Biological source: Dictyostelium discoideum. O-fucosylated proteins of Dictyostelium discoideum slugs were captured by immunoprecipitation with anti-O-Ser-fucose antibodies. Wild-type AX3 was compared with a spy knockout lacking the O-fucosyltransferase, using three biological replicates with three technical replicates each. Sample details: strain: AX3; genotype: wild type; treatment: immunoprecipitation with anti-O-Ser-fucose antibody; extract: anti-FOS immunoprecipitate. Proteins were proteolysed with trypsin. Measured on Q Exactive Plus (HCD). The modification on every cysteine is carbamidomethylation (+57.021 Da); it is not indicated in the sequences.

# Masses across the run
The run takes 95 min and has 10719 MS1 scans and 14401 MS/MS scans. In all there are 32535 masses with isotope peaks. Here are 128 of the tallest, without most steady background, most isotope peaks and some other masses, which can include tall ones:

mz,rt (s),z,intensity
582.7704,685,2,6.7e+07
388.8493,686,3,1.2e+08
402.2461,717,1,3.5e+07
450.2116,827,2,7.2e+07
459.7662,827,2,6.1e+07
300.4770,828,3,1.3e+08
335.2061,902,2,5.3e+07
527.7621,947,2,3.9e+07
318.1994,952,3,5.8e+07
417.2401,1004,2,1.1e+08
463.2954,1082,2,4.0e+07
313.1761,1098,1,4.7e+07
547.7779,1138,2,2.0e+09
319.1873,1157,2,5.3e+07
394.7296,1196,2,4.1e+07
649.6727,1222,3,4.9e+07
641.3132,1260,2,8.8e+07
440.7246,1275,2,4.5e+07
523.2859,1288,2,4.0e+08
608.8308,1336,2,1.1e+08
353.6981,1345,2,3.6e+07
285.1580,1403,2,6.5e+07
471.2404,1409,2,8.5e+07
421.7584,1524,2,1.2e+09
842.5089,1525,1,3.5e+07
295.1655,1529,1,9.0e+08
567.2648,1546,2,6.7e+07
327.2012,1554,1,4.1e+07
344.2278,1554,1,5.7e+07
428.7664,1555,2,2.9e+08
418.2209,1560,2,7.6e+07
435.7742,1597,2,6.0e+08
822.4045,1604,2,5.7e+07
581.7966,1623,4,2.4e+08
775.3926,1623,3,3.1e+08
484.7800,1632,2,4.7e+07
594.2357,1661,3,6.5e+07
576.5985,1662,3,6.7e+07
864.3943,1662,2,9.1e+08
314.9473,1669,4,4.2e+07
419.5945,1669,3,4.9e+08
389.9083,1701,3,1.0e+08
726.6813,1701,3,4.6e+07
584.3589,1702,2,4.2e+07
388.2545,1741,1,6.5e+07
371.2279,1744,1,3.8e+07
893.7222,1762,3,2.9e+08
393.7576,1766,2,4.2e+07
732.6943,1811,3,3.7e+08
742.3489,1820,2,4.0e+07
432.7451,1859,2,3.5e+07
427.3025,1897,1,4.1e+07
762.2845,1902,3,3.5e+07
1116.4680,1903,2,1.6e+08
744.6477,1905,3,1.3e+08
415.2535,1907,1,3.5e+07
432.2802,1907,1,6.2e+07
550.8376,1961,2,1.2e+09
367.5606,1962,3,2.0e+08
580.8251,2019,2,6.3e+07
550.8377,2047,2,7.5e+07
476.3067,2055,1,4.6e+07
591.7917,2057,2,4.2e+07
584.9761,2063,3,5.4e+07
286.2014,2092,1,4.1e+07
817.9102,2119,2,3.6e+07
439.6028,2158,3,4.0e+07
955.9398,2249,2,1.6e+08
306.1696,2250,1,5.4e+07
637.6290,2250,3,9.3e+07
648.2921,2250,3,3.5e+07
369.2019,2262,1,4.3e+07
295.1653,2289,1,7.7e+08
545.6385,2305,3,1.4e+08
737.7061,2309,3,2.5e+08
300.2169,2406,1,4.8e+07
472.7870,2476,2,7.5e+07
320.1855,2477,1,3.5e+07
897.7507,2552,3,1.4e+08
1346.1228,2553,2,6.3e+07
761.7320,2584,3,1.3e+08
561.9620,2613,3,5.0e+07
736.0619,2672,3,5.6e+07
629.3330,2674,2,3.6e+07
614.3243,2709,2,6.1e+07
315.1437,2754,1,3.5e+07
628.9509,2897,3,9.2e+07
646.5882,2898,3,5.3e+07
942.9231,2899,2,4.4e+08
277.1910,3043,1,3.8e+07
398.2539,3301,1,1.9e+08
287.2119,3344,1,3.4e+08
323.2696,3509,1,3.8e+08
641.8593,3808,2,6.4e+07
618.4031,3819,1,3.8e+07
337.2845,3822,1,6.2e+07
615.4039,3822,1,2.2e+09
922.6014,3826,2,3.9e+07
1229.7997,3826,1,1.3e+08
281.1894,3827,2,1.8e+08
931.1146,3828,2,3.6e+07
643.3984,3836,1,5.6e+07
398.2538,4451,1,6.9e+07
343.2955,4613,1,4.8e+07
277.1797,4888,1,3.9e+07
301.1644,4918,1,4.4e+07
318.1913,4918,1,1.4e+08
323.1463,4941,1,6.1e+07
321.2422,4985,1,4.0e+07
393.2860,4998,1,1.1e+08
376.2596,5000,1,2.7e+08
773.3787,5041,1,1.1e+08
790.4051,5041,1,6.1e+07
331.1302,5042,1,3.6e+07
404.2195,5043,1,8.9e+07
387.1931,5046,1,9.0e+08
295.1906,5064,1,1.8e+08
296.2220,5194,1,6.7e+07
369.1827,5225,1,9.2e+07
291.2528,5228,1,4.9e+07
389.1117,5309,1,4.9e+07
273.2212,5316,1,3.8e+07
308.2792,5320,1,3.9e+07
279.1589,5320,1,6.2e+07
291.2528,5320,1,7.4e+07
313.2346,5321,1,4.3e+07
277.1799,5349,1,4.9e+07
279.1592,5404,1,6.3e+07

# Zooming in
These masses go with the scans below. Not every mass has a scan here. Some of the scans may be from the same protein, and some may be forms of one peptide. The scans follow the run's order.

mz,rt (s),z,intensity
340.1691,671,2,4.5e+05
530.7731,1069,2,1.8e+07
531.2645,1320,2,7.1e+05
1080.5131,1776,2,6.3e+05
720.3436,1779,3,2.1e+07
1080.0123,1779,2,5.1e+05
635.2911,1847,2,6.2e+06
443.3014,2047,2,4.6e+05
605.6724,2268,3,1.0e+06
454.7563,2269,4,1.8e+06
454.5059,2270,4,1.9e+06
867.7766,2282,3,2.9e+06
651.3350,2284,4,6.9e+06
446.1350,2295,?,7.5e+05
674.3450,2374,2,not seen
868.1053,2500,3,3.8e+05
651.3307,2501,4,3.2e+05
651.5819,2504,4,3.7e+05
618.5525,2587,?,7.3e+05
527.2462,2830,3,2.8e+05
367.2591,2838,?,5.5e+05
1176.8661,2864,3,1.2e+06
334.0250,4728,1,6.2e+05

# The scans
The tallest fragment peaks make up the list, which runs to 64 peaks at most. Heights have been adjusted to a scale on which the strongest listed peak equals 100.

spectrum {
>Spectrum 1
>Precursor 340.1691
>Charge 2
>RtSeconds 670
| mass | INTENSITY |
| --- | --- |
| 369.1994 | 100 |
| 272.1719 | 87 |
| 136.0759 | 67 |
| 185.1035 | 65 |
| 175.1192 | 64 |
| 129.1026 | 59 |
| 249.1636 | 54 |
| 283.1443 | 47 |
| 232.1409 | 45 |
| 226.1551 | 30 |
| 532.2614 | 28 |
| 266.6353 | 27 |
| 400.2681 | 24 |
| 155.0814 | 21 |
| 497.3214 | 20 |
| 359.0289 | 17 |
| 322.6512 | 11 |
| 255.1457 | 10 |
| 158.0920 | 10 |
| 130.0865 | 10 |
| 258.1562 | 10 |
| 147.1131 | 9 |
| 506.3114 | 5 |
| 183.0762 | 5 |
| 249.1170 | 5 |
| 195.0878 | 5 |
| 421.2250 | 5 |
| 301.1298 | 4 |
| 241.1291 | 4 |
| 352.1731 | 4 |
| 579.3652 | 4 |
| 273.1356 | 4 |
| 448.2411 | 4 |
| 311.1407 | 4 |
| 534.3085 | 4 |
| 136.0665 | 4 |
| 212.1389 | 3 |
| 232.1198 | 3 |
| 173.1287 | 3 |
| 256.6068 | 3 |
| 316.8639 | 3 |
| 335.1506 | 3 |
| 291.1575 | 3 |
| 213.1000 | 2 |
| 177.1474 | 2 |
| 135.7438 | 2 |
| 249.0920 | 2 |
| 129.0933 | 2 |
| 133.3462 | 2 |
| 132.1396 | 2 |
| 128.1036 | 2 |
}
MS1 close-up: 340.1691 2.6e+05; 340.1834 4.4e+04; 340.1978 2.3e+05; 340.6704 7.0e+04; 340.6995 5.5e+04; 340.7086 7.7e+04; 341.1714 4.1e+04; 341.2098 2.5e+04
Interpretation: no reliable match

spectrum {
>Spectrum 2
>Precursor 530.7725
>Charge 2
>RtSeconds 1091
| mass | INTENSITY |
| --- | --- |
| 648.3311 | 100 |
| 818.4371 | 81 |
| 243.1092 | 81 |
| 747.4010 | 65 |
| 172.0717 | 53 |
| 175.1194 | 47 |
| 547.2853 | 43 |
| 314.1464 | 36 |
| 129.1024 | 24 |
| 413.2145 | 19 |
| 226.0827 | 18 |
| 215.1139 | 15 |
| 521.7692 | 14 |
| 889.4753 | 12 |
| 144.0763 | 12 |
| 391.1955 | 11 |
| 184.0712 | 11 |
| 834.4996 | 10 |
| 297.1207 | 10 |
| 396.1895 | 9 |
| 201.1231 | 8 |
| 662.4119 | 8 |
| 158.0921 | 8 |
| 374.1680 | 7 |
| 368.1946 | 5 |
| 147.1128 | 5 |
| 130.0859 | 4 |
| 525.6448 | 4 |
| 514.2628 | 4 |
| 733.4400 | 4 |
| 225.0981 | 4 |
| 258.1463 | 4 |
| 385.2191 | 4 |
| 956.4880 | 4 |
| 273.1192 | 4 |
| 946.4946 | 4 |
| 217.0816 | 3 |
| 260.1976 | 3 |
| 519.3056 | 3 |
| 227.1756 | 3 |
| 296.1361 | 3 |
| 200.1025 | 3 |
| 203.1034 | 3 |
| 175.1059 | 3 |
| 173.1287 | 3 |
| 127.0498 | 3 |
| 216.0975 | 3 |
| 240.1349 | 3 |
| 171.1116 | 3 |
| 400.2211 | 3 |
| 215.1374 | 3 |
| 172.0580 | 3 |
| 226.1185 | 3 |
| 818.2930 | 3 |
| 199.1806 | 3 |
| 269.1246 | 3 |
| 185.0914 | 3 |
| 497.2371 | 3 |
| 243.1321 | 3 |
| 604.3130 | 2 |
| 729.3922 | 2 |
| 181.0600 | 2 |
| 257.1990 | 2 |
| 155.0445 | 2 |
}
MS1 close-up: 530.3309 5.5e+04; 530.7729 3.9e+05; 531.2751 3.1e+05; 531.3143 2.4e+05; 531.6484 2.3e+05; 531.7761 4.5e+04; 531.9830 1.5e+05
Interpretation: NGAAVTGVTDR (confidence 0.99)
Interpreted peaks: 648.3311 y(6), 818.4371 y(8), 243.1092 b(3), 747.4010 y(7), 172.0717 b(2), 175.1194 y(1), 547.2853 y(5), 314.1464 b(4), 413.2145 b(5), 226.0827 b(3)-NH3, 215.1139 a(3), 521.7692 precursor-H2O^2, 889.4753 y(9), 144.0763 a(2), 391.1955 y(3), 297.1207 b(4)-NH3, 396.1895 b(5)-NH3, 201.1231 int. VT, 158.0921 y(1)-NH3, 374.1680 y(3)-NH3, 514.2628 b(6), 225.0981 b(3)-H2O, 258.1463 int. VTG, 385.2191 a(5), 273.1192 y(2)-NH3, 946.4946 y(10), 217.0816 int. TD, 296.1361 b(4)-H2O, 200.1025 int. GAA, 173.1287 int. VT-CO, 240.1349 int. VTG-H2O, 171.1116 int. AV, 497.2371 b(6)-NH3, 729.3922 y(7)-H2O, 155.0445 b(2)-NH3

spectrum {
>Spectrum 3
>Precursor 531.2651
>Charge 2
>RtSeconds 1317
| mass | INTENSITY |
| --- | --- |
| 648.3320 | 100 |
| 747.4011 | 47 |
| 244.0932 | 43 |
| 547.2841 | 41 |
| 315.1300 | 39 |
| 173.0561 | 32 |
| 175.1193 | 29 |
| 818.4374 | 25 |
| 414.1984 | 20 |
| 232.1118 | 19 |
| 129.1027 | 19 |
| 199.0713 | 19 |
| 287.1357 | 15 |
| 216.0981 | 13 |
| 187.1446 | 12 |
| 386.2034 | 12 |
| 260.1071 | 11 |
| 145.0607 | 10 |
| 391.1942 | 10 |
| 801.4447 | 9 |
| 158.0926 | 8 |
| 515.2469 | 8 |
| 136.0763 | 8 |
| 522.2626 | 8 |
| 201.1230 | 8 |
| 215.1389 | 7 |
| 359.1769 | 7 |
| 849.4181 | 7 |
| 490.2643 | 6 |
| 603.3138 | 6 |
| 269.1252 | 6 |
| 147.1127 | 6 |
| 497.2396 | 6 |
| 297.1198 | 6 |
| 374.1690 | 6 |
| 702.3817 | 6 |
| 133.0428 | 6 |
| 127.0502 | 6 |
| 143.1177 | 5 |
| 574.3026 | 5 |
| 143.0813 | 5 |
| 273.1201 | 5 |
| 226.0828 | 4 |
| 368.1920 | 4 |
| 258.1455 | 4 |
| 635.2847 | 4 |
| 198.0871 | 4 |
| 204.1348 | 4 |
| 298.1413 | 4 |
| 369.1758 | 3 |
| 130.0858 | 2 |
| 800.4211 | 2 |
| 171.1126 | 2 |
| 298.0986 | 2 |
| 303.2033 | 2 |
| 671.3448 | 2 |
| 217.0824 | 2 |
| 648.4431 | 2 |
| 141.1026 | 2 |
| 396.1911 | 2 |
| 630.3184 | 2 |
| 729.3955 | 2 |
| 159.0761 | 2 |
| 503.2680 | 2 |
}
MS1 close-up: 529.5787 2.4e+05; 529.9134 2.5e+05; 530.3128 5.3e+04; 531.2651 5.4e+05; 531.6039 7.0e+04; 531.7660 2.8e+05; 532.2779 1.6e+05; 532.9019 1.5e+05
Against scan 2, the neutral mass is about 0.99 Da heavier. The peaks in common include that scan's y(1), y(3), y(5), y(6), y(7) and y(8). Moved by the same mass: that scan's b(2) to 173.0561, b(3) to 244.0932, b(4) to 315.1300, b(5) to 414.1984, b(6) to 515.2469.
Interpretation: N(deam)GAAVTGVTDR (confidence 0.99)
Interpreted peaks: 648.3320 y(6), 747.4011 y(7), 244.0932 b(3), 547.2841 y(5), 315.1300 b(4), 173.0561 b(2), 175.1193 y(1), 818.4374 y(8), 414.1984 b(5), 199.0713 int. TD-H2O, 287.1357 a(4), 216.0981 a(3), 386.2034 a(5), 145.0607 a(2), 391.1942 y(3), 158.0926 y(1)-NH3, 515.2469 b(6), 522.2626 precursor-H2O^2, 201.1230 int. VT, 490.2643 y(4), 497.2396 b(6)-H2O, 297.1198 b(4)-H2O, 374.1690 y(3)-NH3, 143.1177 int. AV-CO, 143.0813 int. AA, 273.1201 y(2)-NH3, 226.0828 b(3)-H2O, 258.1455 int. VTG, 800.4211 y(8)-H2O, 171.1126 int. AV, 217.0824 int. TD, 396.1911 b(5)-H2O, 630.3184 y(6)-H2O, 729.3955 y(7)-H2O, 159.0761 int. TG

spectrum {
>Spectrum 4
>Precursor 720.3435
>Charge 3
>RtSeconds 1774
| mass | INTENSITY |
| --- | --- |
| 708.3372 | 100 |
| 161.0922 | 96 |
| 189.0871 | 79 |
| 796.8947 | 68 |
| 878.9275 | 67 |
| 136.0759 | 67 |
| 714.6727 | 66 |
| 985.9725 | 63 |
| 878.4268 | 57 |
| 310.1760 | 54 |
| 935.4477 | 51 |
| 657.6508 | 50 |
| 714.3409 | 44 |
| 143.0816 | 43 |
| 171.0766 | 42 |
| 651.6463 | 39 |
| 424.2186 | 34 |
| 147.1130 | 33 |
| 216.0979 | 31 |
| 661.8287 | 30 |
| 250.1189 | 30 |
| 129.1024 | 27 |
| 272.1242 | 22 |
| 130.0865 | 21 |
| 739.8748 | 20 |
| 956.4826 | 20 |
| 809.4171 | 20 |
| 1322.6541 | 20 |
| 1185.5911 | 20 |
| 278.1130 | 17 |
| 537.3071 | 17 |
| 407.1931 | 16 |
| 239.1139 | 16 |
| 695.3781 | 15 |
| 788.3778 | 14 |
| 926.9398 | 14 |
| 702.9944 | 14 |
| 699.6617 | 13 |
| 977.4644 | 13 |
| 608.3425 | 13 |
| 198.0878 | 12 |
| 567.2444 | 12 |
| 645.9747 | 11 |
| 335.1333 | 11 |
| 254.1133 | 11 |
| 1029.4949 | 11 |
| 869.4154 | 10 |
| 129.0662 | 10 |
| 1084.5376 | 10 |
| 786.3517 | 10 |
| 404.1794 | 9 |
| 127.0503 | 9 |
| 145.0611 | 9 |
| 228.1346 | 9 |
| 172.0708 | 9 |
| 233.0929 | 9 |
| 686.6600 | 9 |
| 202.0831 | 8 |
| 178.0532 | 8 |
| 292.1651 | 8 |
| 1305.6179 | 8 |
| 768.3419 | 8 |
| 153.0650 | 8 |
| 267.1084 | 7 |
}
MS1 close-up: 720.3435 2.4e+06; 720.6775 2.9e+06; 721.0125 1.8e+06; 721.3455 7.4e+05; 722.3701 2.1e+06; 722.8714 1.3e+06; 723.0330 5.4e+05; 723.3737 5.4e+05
Interpretation: TSTNYNGVHTQFNSALNYK (confidence 0.99)
Interpreted peaks: 161.0922 a(2), 189.0871 b(2), 796.8947 y(14)^2, 878.9275 y(15)^2 isotope, 136.0759 imm(Y), 714.6727 precursor-NH3^3, 985.9725 y(17)^2, 878.4268 y(15)^2, 310.1760 y(2), 935.4477 y(16)^2, 657.6508 y(17)^3, 714.3409 precursor-H2O^3, 171.0766 b(2)-H2O, 424.2186 y(3), 147.1130 y(1), 216.0979 int. TN, 661.8287 y(11)^2, 250.1189 int. NY-CO, 129.1024 y(1)-H2O, 272.1242 b(3)-H2O, 130.0865 y(1)-NH3, 739.8748 y(13)^2, 956.4826 y(8), 809.4171 y(7), 1322.6541 y(11), 1185.5911 y(10), 278.1130 int. NY, 537.3071 y(4), 407.1931 y(3)-NH3, 239.1139 int. HT, 695.3781 y(6), 788.3778 y(14)-NH3^2, 926.9398 y(16)-NH3^2, 977.4644 y(17)-NH3^2, 608.3425 y(5), 198.0878 int. TN-H2O, 567.2444 b(5), 335.1333 int. YNG, 1029.4949 y(18)^2, 869.4154 y(15)-H2O^2, 1084.5376 y(9), 404.1794 b(4), 228.1346 int. LN, 172.0708 int. NG, 686.6600 y(18)^3, 202.0831 int. NS, 292.1651 y(2)-H2O, 1305.6179 y(11)-NH3

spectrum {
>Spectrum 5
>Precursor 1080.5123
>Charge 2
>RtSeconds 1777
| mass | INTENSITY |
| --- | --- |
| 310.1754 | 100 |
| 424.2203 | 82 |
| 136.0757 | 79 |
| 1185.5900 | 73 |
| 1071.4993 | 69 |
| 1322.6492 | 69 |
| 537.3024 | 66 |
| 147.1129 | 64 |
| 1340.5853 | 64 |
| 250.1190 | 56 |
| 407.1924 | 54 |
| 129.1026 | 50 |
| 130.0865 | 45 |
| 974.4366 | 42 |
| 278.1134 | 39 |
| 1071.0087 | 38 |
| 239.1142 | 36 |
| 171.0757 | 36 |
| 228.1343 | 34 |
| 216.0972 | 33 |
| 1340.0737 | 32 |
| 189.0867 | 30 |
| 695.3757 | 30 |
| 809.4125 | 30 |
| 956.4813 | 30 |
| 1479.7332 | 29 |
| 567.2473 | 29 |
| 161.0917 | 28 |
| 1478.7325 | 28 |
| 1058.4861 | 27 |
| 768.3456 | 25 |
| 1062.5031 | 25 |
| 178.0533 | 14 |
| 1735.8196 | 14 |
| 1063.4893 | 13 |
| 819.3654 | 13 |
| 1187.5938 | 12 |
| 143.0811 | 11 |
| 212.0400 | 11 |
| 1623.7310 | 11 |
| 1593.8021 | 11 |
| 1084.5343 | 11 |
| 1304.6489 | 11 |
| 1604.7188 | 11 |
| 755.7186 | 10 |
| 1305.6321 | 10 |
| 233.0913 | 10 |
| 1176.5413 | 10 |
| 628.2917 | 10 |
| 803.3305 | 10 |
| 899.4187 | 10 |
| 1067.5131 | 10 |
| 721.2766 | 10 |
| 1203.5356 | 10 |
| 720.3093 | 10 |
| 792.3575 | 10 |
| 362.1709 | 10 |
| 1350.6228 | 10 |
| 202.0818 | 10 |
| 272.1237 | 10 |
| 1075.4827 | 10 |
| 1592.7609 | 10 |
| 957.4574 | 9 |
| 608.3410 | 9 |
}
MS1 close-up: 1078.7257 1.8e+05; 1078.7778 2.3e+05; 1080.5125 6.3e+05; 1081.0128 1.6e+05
Interpretation: TSTNYNGVHTQFNSALNYK via the M+1 peak (confidence 0.99)
Interpreted peaks: 310.1754 y(2), 424.2203 y(3), 136.0757 imm(Y), 1185.5900 y(10), 1071.4993 precursor-NH3^2, 1322.6492 y(11), 537.3024 y(4), 147.1129 y(1), 250.1190 int. NY-CO, 407.1924 y(3)-NH3, 129.1026 y(1)-H2O, 130.0865 y(1)-NH3, 974.4366 b(9), 278.1134 int. NY, 1071.0087 precursor-H2O^2, 239.1142 int. HT, 171.0757 b(2)-H2O, 228.1343 int. LN, 216.0972 int. TN, 189.0867 b(2), 695.3757 y(6), 809.4125 y(7), 956.4813 y(8), 1479.7332 y(13) isotope, 567.2473 b(5), 161.0917 a(2), 1478.7325 y(13), 1735.8196 b(16), 819.3654 b(8)-H2O, 1084.5343 y(9), 1304.6489 y(11)-H2O, 1604.7188 b(15)-H2O, 1305.6321 y(11)-NH3, 1067.5131 y(9)-NH3, 721.2766 b(7)-NH3, 1203.5356 b(11), 1350.6228 b(12), 202.0818 int. NS, 272.1237 b(3)-H2O, 1075.4827 b(10), 1592.7609 y(14), 608.3410 y(5)

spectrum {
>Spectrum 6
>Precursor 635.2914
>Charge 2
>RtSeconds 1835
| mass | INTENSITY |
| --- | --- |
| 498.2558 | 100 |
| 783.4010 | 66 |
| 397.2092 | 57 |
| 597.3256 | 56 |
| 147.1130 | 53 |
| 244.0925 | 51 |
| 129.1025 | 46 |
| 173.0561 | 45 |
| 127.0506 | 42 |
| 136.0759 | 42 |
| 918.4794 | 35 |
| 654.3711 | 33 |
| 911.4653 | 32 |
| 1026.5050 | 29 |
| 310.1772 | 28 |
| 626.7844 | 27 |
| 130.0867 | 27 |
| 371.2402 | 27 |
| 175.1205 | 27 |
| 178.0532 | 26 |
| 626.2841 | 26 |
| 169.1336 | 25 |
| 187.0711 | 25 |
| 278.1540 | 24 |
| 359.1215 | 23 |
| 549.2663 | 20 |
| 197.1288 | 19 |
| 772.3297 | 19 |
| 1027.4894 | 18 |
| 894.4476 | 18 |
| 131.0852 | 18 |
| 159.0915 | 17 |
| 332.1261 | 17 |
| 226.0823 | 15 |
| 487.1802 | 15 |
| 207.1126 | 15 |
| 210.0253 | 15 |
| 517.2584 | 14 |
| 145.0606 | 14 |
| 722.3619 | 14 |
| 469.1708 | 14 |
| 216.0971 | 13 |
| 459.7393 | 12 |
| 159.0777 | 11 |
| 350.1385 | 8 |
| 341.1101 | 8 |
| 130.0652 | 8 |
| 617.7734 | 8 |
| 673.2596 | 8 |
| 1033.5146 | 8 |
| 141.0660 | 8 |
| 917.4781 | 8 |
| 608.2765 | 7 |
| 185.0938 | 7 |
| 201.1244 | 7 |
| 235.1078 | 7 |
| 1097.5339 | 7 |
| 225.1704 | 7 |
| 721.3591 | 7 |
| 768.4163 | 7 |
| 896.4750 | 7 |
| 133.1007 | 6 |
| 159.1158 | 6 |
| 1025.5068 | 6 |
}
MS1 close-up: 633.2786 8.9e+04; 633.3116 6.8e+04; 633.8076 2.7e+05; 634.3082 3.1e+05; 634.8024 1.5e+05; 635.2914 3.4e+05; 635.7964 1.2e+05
Interpretation: GDADQWVTSYK (confidence 0.99)
Interpreted peaks: 498.2558 y(4), 783.4010 y(6), 397.2092 y(3), 597.3256 y(5), 147.1130 y(1), 244.0925 b(3), 129.1025 y(1)-H2O, 173.0561 b(2), 136.0759 imm(Y), 911.4653 y(7), 310.1772 y(2), 626.7844 precursor-NH3^2, 130.0867 y(1)-NH3, 626.2841 precursor-H2O^2, 187.0711 int. DA, 359.1215 b(4), 549.2663 y(9)^2, 772.3297 b(7), 894.4476 y(7)-NH3, 159.0915 imm(W), 226.0823 b(3)-H2O, 487.1802 b(5), 145.0606 a(2), 469.1708 b(5)-H2O, 216.0971 a(3), 159.0777 int. DA-CO, 341.1101 b(4)-H2O, 673.2596 b(6), 201.1244 int. VT, 1097.5339 y(9)
Probably mixed in: MNEQNPWPVR, 2+, precursor 635.80. Ions: 175.1205 y(1), 371.2402 y(3), 654.3711 y(5), 768.4163 y(6), 896.4750 y(7)

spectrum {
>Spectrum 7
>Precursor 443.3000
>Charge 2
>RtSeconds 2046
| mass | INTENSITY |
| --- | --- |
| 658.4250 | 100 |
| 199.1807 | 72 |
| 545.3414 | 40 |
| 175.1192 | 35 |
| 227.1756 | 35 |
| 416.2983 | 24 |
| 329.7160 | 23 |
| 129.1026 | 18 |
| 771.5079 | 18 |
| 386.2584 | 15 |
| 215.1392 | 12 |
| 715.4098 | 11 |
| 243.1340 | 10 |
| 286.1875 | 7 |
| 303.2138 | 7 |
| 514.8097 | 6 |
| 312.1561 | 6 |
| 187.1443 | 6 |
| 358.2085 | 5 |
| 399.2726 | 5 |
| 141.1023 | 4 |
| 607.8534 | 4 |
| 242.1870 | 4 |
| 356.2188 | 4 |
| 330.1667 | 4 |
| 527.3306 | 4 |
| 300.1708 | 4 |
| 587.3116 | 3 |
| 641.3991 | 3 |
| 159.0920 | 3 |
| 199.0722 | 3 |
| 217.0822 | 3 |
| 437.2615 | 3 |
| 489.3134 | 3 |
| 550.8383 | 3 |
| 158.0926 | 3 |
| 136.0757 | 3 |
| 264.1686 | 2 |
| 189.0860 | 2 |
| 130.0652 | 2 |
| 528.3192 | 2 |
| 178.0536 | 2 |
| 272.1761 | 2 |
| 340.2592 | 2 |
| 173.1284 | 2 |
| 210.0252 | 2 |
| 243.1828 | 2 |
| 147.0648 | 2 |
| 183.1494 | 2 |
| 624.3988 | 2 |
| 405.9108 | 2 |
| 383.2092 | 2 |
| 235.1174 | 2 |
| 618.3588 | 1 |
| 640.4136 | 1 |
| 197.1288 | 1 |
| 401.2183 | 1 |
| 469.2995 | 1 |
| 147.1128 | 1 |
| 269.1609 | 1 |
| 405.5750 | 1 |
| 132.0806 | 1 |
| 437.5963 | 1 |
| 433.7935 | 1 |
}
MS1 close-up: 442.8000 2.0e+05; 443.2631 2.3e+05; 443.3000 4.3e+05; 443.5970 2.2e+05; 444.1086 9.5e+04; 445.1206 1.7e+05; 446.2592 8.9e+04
Interpretation: LIELIRK via the M+1 peak (confidence 0.50) or LLEILRK via the M+1 peak (confidence 0.50)
Interpreted peaks (first sequence): 658.4250 y(5), 199.1807 a(2), 227.1756 b(2), 416.2983 y(3), 329.7160 y(5)^2, 129.1026 y(1)-H2O, 771.5079 y(6), 386.2584 y(6)^2, 215.1392 int. IE-CO, 243.1340 int. IE, 286.1875 y(2)-NH3, 303.2138 y(2), 399.2726 y(3)-NH3, 356.2188 b(3), 641.3991 y(5)-NH3, 640.4136 y(5)-H2O, 469.2995 b(4), 147.1128 y(1), 433.7935 precursor-H2O^2

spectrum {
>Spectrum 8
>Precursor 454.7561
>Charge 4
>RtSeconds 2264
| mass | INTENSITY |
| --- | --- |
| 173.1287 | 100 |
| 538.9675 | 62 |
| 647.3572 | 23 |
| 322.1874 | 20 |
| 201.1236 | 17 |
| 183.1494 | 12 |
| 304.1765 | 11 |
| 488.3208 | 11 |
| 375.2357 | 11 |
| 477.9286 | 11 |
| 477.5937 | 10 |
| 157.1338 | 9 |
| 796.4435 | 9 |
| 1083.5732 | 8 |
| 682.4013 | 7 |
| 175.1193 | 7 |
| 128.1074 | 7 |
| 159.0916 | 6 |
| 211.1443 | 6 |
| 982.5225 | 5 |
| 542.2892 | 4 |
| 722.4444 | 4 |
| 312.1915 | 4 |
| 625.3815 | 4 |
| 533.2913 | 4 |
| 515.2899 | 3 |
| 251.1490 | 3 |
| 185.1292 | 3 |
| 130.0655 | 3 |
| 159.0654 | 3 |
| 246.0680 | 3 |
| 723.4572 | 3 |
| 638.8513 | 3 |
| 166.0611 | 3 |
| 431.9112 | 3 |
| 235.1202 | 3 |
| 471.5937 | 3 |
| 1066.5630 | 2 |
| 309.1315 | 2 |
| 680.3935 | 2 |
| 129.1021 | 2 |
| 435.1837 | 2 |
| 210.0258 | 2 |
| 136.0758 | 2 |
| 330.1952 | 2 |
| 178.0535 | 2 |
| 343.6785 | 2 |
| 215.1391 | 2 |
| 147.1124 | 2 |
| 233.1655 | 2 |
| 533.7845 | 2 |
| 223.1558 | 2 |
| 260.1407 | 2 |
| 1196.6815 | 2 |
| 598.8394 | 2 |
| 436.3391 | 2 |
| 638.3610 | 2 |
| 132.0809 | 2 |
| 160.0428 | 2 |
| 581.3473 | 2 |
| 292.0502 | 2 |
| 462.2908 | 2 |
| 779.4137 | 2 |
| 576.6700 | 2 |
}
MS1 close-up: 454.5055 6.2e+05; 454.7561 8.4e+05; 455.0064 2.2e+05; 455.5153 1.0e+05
Interpretation: SIAIHPLTWNGHISLR via the M+1 peak (confidence 0.99)
Interpreted peaks: 173.1287 a(2), 538.9675 y(14)^3, 647.3572 y(11)^2, 322.1874 int. AIH, 201.1236 b(2), 183.1494 int. PL-CO, 488.3208 y(4), 375.2357 y(3), 477.9286 y(12)^3 isotope, 477.5937 y(12)^3, 157.1338 int. IA-CO, 796.4435 y(7), 1083.5732 y(9), 682.4013 y(6), 175.1193 y(1), 159.0916 imm(W), 211.1443 int. PL, 982.5225 y(8), 542.2892 y(9)^2, 312.1915 int. PLT, 625.3815 y(5), 515.2899 y(13)^3, 251.1490 int. IH, 185.1292 int. IA, 638.8513 y(11)-NH3^2, 431.9112 y(11)^3, 235.1202 int. HP, 309.1315 int. NGH, 215.1391 int. LT, 223.1558 int. IH-CO, 779.4137 y(7)-NH3

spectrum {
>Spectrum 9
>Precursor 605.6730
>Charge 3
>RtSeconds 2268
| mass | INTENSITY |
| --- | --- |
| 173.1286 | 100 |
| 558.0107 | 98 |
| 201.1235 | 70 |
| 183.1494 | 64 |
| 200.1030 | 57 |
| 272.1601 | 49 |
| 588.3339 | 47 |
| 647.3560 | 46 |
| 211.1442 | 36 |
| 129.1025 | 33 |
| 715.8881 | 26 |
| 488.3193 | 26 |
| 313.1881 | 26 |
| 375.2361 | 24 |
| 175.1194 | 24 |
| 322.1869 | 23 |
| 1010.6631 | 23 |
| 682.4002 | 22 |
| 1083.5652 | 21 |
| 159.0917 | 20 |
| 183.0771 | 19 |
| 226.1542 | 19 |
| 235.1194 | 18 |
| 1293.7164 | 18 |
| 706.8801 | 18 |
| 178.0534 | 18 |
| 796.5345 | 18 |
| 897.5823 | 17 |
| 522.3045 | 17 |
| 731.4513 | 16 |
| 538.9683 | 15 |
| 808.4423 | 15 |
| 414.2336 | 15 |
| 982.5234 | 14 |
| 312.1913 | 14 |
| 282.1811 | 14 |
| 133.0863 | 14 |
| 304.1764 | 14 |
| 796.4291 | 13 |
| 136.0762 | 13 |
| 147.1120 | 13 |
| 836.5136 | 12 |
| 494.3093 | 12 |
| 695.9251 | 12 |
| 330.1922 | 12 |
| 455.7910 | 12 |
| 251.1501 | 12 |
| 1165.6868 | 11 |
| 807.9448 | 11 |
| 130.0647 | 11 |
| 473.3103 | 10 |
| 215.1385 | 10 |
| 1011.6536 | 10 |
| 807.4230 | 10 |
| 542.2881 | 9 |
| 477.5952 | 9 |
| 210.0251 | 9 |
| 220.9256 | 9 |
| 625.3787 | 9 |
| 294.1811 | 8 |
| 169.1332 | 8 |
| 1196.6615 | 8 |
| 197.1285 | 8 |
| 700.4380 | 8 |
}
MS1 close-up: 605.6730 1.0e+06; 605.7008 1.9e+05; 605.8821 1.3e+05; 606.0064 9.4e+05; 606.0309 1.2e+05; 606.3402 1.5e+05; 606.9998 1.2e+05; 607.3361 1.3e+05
Interpretation: SIAIHPLTWNGHISLR (confidence 0.99)
Interpreted peaks: 173.1286 a(2), 201.1235 b(2), 183.1494 int. PL-CO, 272.1601 b(3), 647.3560 y(11)^2, 211.1442 int. PL, 715.8881 y(12)^2, 488.3193 y(4), 313.1881 y(5)^2, 375.2361 y(3), 175.1194 y(1), 322.1869 int. AIH, 682.4002 y(6), 1083.5652 y(9), 159.0917 imm(W), 235.1194 int. HP, 1293.7164 y(11), 706.8801 y(12)-H2O^2, 522.3045 b(5), 538.9683 y(14)^3, 808.4423 y(14)^2 isotope, 982.5234 y(8), 312.1913 int. PLT, 494.3093 a(5), 251.1501 int. IH, 807.9448 y(14)^2, 215.1385 int. LT, 542.2881 y(9)^2, 625.3787 y(5), 294.1811 int. PLT-H2O, 1196.6615 y(10), 197.1285 int. LT-H2O

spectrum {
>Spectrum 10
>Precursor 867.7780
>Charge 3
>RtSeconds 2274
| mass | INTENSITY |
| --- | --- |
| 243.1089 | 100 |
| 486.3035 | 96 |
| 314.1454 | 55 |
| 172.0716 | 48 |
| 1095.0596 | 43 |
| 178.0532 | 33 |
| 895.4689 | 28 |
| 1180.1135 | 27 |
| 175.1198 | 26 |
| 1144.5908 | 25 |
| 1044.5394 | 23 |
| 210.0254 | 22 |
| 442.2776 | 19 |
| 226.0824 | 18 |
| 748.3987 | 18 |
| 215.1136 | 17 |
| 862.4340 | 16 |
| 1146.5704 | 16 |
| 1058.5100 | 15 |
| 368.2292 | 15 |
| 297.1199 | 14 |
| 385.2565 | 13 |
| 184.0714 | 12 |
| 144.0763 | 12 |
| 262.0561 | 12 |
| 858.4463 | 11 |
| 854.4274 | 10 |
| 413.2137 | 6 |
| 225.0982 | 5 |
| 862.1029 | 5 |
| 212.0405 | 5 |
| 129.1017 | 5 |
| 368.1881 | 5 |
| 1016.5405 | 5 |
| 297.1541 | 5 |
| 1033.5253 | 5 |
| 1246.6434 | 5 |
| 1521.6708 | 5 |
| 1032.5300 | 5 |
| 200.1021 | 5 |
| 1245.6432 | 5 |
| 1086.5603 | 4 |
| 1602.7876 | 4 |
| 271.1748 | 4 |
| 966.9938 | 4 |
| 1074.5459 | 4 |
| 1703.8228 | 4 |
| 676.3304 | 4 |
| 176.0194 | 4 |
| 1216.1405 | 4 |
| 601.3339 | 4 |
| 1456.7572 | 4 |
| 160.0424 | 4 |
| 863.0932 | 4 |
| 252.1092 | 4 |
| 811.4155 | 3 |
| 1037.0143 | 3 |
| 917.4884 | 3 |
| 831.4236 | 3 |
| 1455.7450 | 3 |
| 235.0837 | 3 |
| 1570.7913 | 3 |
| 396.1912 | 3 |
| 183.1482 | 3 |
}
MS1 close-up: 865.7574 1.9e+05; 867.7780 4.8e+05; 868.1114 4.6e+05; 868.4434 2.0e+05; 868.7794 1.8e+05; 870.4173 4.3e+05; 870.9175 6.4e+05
Compared with scan 2, the neutral mass is about 1540.78 Da heavier. Recurring here: scan 2's b(2), b(3), b(4), b(5) and y(1).
Interpretation: NGAAVTGVTDRNTVVNHFFDTPIR (confidence 0.99)
Interpreted peaks: 243.1089 b(3), 486.3035 y(4), 314.1454 b(4), 172.0716 b(2), 1095.0596 y(19)^2, 895.4689 y(7), 1180.1135 y(21)^2, 175.1198 y(1), 1144.5908 y(20)^2, 1044.5394 y(18)^2, 226.0824 b(3)-NH3, 748.3987 y(6), 215.1136 a(3), 1146.5704 y(9), 1058.5100 b(20)^2, 368.2292 y(3)-NH3, 297.1199 b(4)-NH3, 385.2565 y(3), 144.0763 a(2), 858.4463 y(14)^2, 413.2137 b(5), 225.0982 b(3)-H2O, 862.1029 precursor-NH3^3, 1033.5253 y(8) isotope, 1246.6434 y(10) isotope, 1032.5300 y(8), 200.1021 int. GAA, 1245.6432 y(10), 1086.5603 y(19)-NH3^2, 271.1748 y(2)-NH3, 601.3339 y(5), 1456.7572 b(15) isotope, 252.1092 int. NH, 1455.7450 b(15), 396.1912 b(5)-NH3

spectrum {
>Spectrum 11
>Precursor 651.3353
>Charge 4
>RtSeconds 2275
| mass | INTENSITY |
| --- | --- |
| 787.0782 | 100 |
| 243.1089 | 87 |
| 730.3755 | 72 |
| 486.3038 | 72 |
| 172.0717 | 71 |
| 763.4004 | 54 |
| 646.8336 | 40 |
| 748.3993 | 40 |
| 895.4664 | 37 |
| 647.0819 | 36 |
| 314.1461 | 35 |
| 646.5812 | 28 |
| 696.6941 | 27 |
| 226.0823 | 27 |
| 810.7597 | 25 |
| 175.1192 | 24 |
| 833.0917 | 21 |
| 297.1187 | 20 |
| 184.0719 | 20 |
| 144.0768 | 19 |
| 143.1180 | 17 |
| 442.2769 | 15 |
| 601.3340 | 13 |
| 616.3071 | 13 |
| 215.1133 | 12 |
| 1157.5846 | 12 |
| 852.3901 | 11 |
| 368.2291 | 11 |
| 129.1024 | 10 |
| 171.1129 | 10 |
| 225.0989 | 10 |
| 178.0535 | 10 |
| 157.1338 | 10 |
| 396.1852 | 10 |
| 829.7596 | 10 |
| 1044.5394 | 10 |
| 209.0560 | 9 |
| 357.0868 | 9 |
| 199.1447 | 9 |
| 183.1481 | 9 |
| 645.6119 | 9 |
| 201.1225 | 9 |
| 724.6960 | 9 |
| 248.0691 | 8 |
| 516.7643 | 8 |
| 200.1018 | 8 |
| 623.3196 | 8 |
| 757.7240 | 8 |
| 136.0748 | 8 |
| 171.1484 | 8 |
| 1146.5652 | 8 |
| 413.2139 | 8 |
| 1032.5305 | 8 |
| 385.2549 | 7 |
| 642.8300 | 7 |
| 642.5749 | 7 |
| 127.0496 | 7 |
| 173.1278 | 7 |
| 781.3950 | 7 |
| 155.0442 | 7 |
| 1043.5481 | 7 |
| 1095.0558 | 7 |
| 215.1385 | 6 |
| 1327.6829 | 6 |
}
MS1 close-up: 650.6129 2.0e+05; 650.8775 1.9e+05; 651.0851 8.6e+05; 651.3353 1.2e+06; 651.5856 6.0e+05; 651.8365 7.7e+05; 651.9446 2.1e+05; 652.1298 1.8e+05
Interpretation: NGAAVTGVTDRNTVVNHFFDTPIR via the M+1 peak (confidence 0.99)
Interpreted peaks: 787.0782 y(21)^3, 243.1089 b(3), 730.3755 y(19)^3, 486.3038 y(4), 172.0717 b(2), 763.4004 y(20)^3, 646.8336 precursor-NH3^4, 748.3993 y(6), 895.4664 y(7), 647.0819 precursor-NH3^4 isotope, 314.1461 b(4), 646.5812 precursor-H2O^4, 696.6941 y(18)^3, 226.0823 b(3)-NH3, 810.7597 y(22)^3, 175.1192 y(1), 297.1187 b(4)-NH3, 144.0768 a(2), 143.1180 int. AV-CO, 601.3340 y(5), 215.1133 a(3), 1157.5846 b(22)^2, 368.2291 y(3)-NH3, 171.1129 int. AV, 225.0989 b(3)-H2O, 396.1852 b(5)-NH3, 829.7596 y(23)^3, 1044.5394 y(18)^2, 199.1447 int. VV, 201.1225 int. VT, 516.7643 y(8)^2, 200.1018 int. GAA, 623.3196 y(10)^2, 171.1484 int. VV-CO, 1146.5652 y(9), 413.2139 b(5), 1032.5305 y(8), 385.2549 y(3), 173.1278 int. VT-CO, 155.0442 b(2)-NH3, 1095.0558 y(19)^2, 1327.6829 y(11)-NH3

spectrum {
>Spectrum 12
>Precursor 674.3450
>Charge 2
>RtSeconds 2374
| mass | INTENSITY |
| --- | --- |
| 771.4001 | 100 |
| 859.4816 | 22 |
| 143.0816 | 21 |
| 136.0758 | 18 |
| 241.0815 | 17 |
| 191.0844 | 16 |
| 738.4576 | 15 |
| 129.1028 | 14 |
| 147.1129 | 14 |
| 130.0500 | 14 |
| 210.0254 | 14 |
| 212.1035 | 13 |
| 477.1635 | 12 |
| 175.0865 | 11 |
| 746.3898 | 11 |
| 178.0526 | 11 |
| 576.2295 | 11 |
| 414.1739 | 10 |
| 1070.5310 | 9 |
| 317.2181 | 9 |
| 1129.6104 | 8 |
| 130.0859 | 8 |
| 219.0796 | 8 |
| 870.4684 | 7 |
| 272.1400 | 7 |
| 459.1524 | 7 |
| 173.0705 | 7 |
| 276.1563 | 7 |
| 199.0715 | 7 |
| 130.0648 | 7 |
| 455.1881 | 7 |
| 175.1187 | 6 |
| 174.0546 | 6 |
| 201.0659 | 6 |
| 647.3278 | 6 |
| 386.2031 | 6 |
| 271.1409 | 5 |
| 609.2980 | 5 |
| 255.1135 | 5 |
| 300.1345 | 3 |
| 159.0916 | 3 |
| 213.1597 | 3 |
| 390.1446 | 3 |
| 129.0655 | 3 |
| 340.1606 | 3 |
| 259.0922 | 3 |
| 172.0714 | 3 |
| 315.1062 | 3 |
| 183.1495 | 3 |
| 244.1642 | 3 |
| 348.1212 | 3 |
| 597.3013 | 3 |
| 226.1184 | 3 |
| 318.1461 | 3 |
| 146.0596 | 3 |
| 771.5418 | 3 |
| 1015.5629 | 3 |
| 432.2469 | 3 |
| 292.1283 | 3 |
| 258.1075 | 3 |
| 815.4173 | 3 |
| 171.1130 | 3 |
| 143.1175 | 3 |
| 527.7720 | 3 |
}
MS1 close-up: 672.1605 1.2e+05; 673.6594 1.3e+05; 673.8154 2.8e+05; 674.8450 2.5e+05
Interpretation: SMNGVLVELEEK (confidence 0.99)
Interpreted peaks: 859.4816 y(7), 191.0844 a(2), 129.1028 y(1)-H2O, 147.1129 y(1), 746.3898 y(6), 1129.6104 y(10), 130.0859 y(1)-NH3, 219.0796 b(2), 276.1563 y(2), 201.0659 b(2)-H2O, 647.3278 y(5), 271.1409 int. NGV, 390.1446 b(4), 315.1062 b(3)-H2O, 1015.5629 y(9)

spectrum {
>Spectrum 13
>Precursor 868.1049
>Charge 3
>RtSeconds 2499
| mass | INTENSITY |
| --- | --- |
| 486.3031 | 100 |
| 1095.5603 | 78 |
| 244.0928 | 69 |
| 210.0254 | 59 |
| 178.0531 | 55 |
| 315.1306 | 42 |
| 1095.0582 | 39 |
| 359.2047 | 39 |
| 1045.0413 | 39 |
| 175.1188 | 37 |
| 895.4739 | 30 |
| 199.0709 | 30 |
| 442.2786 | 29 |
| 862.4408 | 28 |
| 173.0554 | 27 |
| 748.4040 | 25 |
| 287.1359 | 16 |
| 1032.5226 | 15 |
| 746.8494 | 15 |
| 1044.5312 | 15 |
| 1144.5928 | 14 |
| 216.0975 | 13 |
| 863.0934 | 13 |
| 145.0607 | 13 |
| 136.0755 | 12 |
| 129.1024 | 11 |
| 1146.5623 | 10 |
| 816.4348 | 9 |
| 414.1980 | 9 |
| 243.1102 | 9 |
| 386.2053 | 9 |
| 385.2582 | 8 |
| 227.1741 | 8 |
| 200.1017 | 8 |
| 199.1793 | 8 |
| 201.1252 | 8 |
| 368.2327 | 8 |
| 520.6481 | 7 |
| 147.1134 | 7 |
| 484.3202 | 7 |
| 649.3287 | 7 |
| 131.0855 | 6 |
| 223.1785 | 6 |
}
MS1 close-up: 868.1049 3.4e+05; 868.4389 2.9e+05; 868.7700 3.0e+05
Compared with scan 10, the neutral mass is about 0.98 Da heavier. The peaks in common include that scan's y(4), y(6), y(7), y(8), y(9), y(18)^2, y(19)^2 and y(20)^2. Moved by the same mass: scan 10's b(2) to 173.0554, b(3) to 244.0928, b(4) to 315.1306, b(5) to 414.1980.
Interpretation: N(deam)GAAVTGVTDRNTVVNHFFDTPIR (confidence 0.95)
Interpreted peaks: 486.3031 y(4), 1095.5603 y(19)^2 isotope, 244.0928 b(3), 315.1306 b(4), 1095.0582 y(19)^2, 175.1188 y(1), 895.4739 y(7), 862.4408 precursor-NH3^3, 173.0554 b(2), 748.4040 y(6), 287.1359 a(4), 1032.5226 y(8), 1044.5312 y(18)^2, 1144.5928 y(20)^2, 216.0975 a(3), 145.0607 a(2), 1146.5623 y(9), 414.1980 b(5), 386.2053 a(5), 385.2582 y(3), 200.1017 int. GAA, 201.1252 int. VT, 368.2327 y(3)-NH3

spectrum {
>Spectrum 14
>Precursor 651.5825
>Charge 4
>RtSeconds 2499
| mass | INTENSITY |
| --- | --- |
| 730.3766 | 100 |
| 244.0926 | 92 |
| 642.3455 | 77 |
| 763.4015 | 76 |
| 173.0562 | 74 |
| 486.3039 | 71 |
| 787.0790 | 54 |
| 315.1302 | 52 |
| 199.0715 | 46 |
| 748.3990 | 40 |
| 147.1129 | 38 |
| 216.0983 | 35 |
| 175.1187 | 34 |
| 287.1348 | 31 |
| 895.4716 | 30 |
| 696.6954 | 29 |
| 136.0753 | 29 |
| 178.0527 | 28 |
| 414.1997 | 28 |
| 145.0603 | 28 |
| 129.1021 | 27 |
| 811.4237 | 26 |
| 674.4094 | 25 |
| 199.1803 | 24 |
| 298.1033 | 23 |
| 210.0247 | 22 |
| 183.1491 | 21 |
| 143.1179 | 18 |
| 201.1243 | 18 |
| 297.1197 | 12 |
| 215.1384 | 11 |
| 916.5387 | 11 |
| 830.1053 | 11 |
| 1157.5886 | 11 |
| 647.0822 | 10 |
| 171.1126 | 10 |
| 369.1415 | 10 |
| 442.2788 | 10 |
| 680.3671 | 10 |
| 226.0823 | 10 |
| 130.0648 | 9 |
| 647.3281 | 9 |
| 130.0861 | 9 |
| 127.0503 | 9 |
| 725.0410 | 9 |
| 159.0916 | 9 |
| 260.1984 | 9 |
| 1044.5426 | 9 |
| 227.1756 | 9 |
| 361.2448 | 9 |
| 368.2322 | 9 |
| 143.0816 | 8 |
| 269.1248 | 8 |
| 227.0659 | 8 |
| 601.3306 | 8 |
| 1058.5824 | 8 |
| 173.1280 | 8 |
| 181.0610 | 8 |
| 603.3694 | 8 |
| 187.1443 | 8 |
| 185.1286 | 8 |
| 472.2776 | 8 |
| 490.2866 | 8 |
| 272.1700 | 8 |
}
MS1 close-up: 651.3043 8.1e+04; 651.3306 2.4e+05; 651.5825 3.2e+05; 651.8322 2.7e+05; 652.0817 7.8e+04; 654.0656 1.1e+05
Interpretation: N(deam)GAAVTGVTDRNTVVNHFFDTPIR via the M+1 peak (confidence 0.90)
Interpreted peaks: 730.3766 y(19)^3, 244.0926 b(3), 763.4015 y(20)^3, 173.0562 b(2), 486.3039 y(4), 787.0790 y(21)^3, 315.1302 b(4), 748.3990 y(6), 216.0983 a(3), 175.1187 y(1), 287.1348 a(4), 895.4716 y(7), 696.6954 y(18)^3, 414.1997 b(5), 145.0603 a(2), 298.1033 b(4)-NH3, 143.1179 int. AV-CO, 201.1243 int. VT, 297.1197 b(4)-H2O, 647.0822 precursor-NH3^4, 171.1126 int. AV, 226.0823 b(3)-H2O, 647.3281 precursor-NH3^4 isotope, 1044.5426 y(18)^2, 368.2322 y(3)-NH3, 143.0816 int. AA, 227.0659 b(3)-NH3, 601.3306 y(5), 173.1280 int. VT-CO

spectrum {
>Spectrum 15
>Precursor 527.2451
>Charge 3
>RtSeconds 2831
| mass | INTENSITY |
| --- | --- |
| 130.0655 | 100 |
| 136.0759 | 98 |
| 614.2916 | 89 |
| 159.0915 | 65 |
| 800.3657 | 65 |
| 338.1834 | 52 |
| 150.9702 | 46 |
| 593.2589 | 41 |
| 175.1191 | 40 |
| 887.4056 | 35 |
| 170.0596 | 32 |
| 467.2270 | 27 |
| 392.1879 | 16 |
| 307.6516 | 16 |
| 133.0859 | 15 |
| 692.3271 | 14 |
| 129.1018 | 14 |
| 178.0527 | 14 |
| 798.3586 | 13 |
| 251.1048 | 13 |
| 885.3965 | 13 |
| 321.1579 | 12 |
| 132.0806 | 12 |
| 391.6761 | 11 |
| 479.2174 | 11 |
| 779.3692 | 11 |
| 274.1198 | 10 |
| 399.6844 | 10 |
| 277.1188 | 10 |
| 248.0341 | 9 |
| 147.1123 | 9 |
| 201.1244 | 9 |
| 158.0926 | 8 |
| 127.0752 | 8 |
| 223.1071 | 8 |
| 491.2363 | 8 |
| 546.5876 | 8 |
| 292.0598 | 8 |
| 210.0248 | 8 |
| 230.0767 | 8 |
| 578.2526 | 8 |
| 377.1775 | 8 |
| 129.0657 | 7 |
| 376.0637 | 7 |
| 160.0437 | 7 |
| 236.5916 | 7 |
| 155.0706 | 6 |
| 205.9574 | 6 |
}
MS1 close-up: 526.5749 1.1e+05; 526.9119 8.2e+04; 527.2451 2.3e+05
Interpretation: YSLDNVSWFEYR via the M+1 peak (confidence 0.99)
Interpreted peaks: 136.0759 imm(Y), 614.2916 y(4), 159.0915 imm(W), 800.3657 y(5), 338.1834 y(2), 593.2589 b(5), 175.1191 y(1), 887.4056 y(6), 467.2270 y(3), 307.6516 y(4)^2, 692.3271 b(6), 251.1048 b(2), 321.1579 y(2)-NH3, 479.2174 b(4), 779.3692 b(7), 274.1198 int. SW, 277.1188 int. FE, 201.1244 int. SL, 158.0926 y(1)-NH3, 223.1071 a(2), 230.0767 int. DN

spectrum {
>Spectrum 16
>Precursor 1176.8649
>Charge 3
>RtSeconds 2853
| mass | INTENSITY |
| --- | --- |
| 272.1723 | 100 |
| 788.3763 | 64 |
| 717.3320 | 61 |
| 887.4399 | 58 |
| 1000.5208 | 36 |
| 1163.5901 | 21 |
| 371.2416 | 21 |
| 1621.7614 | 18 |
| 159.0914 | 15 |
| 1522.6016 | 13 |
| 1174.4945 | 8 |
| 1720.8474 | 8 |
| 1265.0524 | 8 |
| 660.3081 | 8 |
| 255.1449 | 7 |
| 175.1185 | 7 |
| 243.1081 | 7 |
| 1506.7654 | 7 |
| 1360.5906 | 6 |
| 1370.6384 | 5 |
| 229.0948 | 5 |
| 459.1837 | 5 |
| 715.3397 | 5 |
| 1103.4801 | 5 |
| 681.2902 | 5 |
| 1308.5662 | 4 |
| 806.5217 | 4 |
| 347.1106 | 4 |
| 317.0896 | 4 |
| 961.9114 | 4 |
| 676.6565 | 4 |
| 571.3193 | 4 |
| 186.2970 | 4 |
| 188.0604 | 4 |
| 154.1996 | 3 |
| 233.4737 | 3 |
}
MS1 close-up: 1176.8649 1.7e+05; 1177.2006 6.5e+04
Interpretation: NNGTNTIDGSEAWCSSIVDTNQYIVAGCEVPR via the M+1 peak (confidence 0.99)
Interpreted peaks: 272.1723 y(2), 788.3763 y(7), 717.3320 y(6), 887.4399 y(8), 1000.5208 y(9), 1163.5901 y(10), 371.2416 y(3), 1621.7614 y(14), 159.0914 imm(W), 1174.4945 b(12), 1720.8474 y(15), 660.3081 y(5), 255.1449 y(2)-NH3, 175.1185 y(1), 243.1081 int. NQ, 1506.7654 y(13), 1360.5906 b(13), 229.0948 b(2), 459.1837 int. DTNQ, 715.3397 b(7), 1103.4801 b(11)

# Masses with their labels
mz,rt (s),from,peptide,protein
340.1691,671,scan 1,not assigned,-
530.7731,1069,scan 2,NGAAVTGVTDR,dscA-1
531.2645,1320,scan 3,N(deam)GAAVTGVTDR,dscA-1
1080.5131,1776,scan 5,TSTNYNGVHTQFNSALNYK via the M+1 peak,dscA-1
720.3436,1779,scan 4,TSTNYNGVHTQFNSALNYK,dscA-1
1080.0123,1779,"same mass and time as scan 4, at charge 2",TSTNYNGVHTQFNSALNYK,dscA-1
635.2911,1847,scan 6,GDADQWVTSYK,dscA-1
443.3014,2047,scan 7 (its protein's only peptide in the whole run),LIELIRK via the M+1 peak (I or L uncertain),DDB_G0279265 (rests on one peptide)
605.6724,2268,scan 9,SIAIHPLTWNGHISLR,dscA-1
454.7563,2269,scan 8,SIAIHPLTWNGHISLR via the M+1 peak,dscA-1
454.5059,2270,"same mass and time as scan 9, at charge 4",SIAIHPLTWNGHISLR,dscA-1
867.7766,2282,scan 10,NGAAVTGVTDRNTVVNHFFDTPIR,dscA-1
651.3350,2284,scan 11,NGAAVTGVTDRNTVVNHFFDTPIR via the M+1 peak,dscA-1
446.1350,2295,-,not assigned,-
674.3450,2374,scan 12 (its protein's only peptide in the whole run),SMNGVLVELEEK,mcee (rests on one peptide)
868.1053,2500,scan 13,N(deam)GAAVTGVTDRNTVVNHFFDTPIR,dscA-1
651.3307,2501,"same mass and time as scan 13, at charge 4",N(deam)GAAVTGVTDRNTVVNHFFDTPIR,dscA-1
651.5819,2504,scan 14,N(deam)GAAVTGVTDRNTVVNHFFDTPIR via the M+1 peak,dscA-1
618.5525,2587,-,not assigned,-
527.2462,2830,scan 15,YSLDNVSWFEYR via the M+1 peak,dscA-1
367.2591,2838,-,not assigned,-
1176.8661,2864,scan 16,NNGTNTIDGSEAWCSSIVDTNQYIVAGCEVPR via the M+1 peak,dscA-1
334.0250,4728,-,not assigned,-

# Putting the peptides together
- Scans 2, 3, 4, 5, 6, 8, 9, 10, 11, 13, 14, 15 and 16: 7 peptides of Discoidin-1 subunit A (dscA-1, P02886). These scans cover residues 19-69, 80-90, 93-128 and 131-146 of its 253 residues.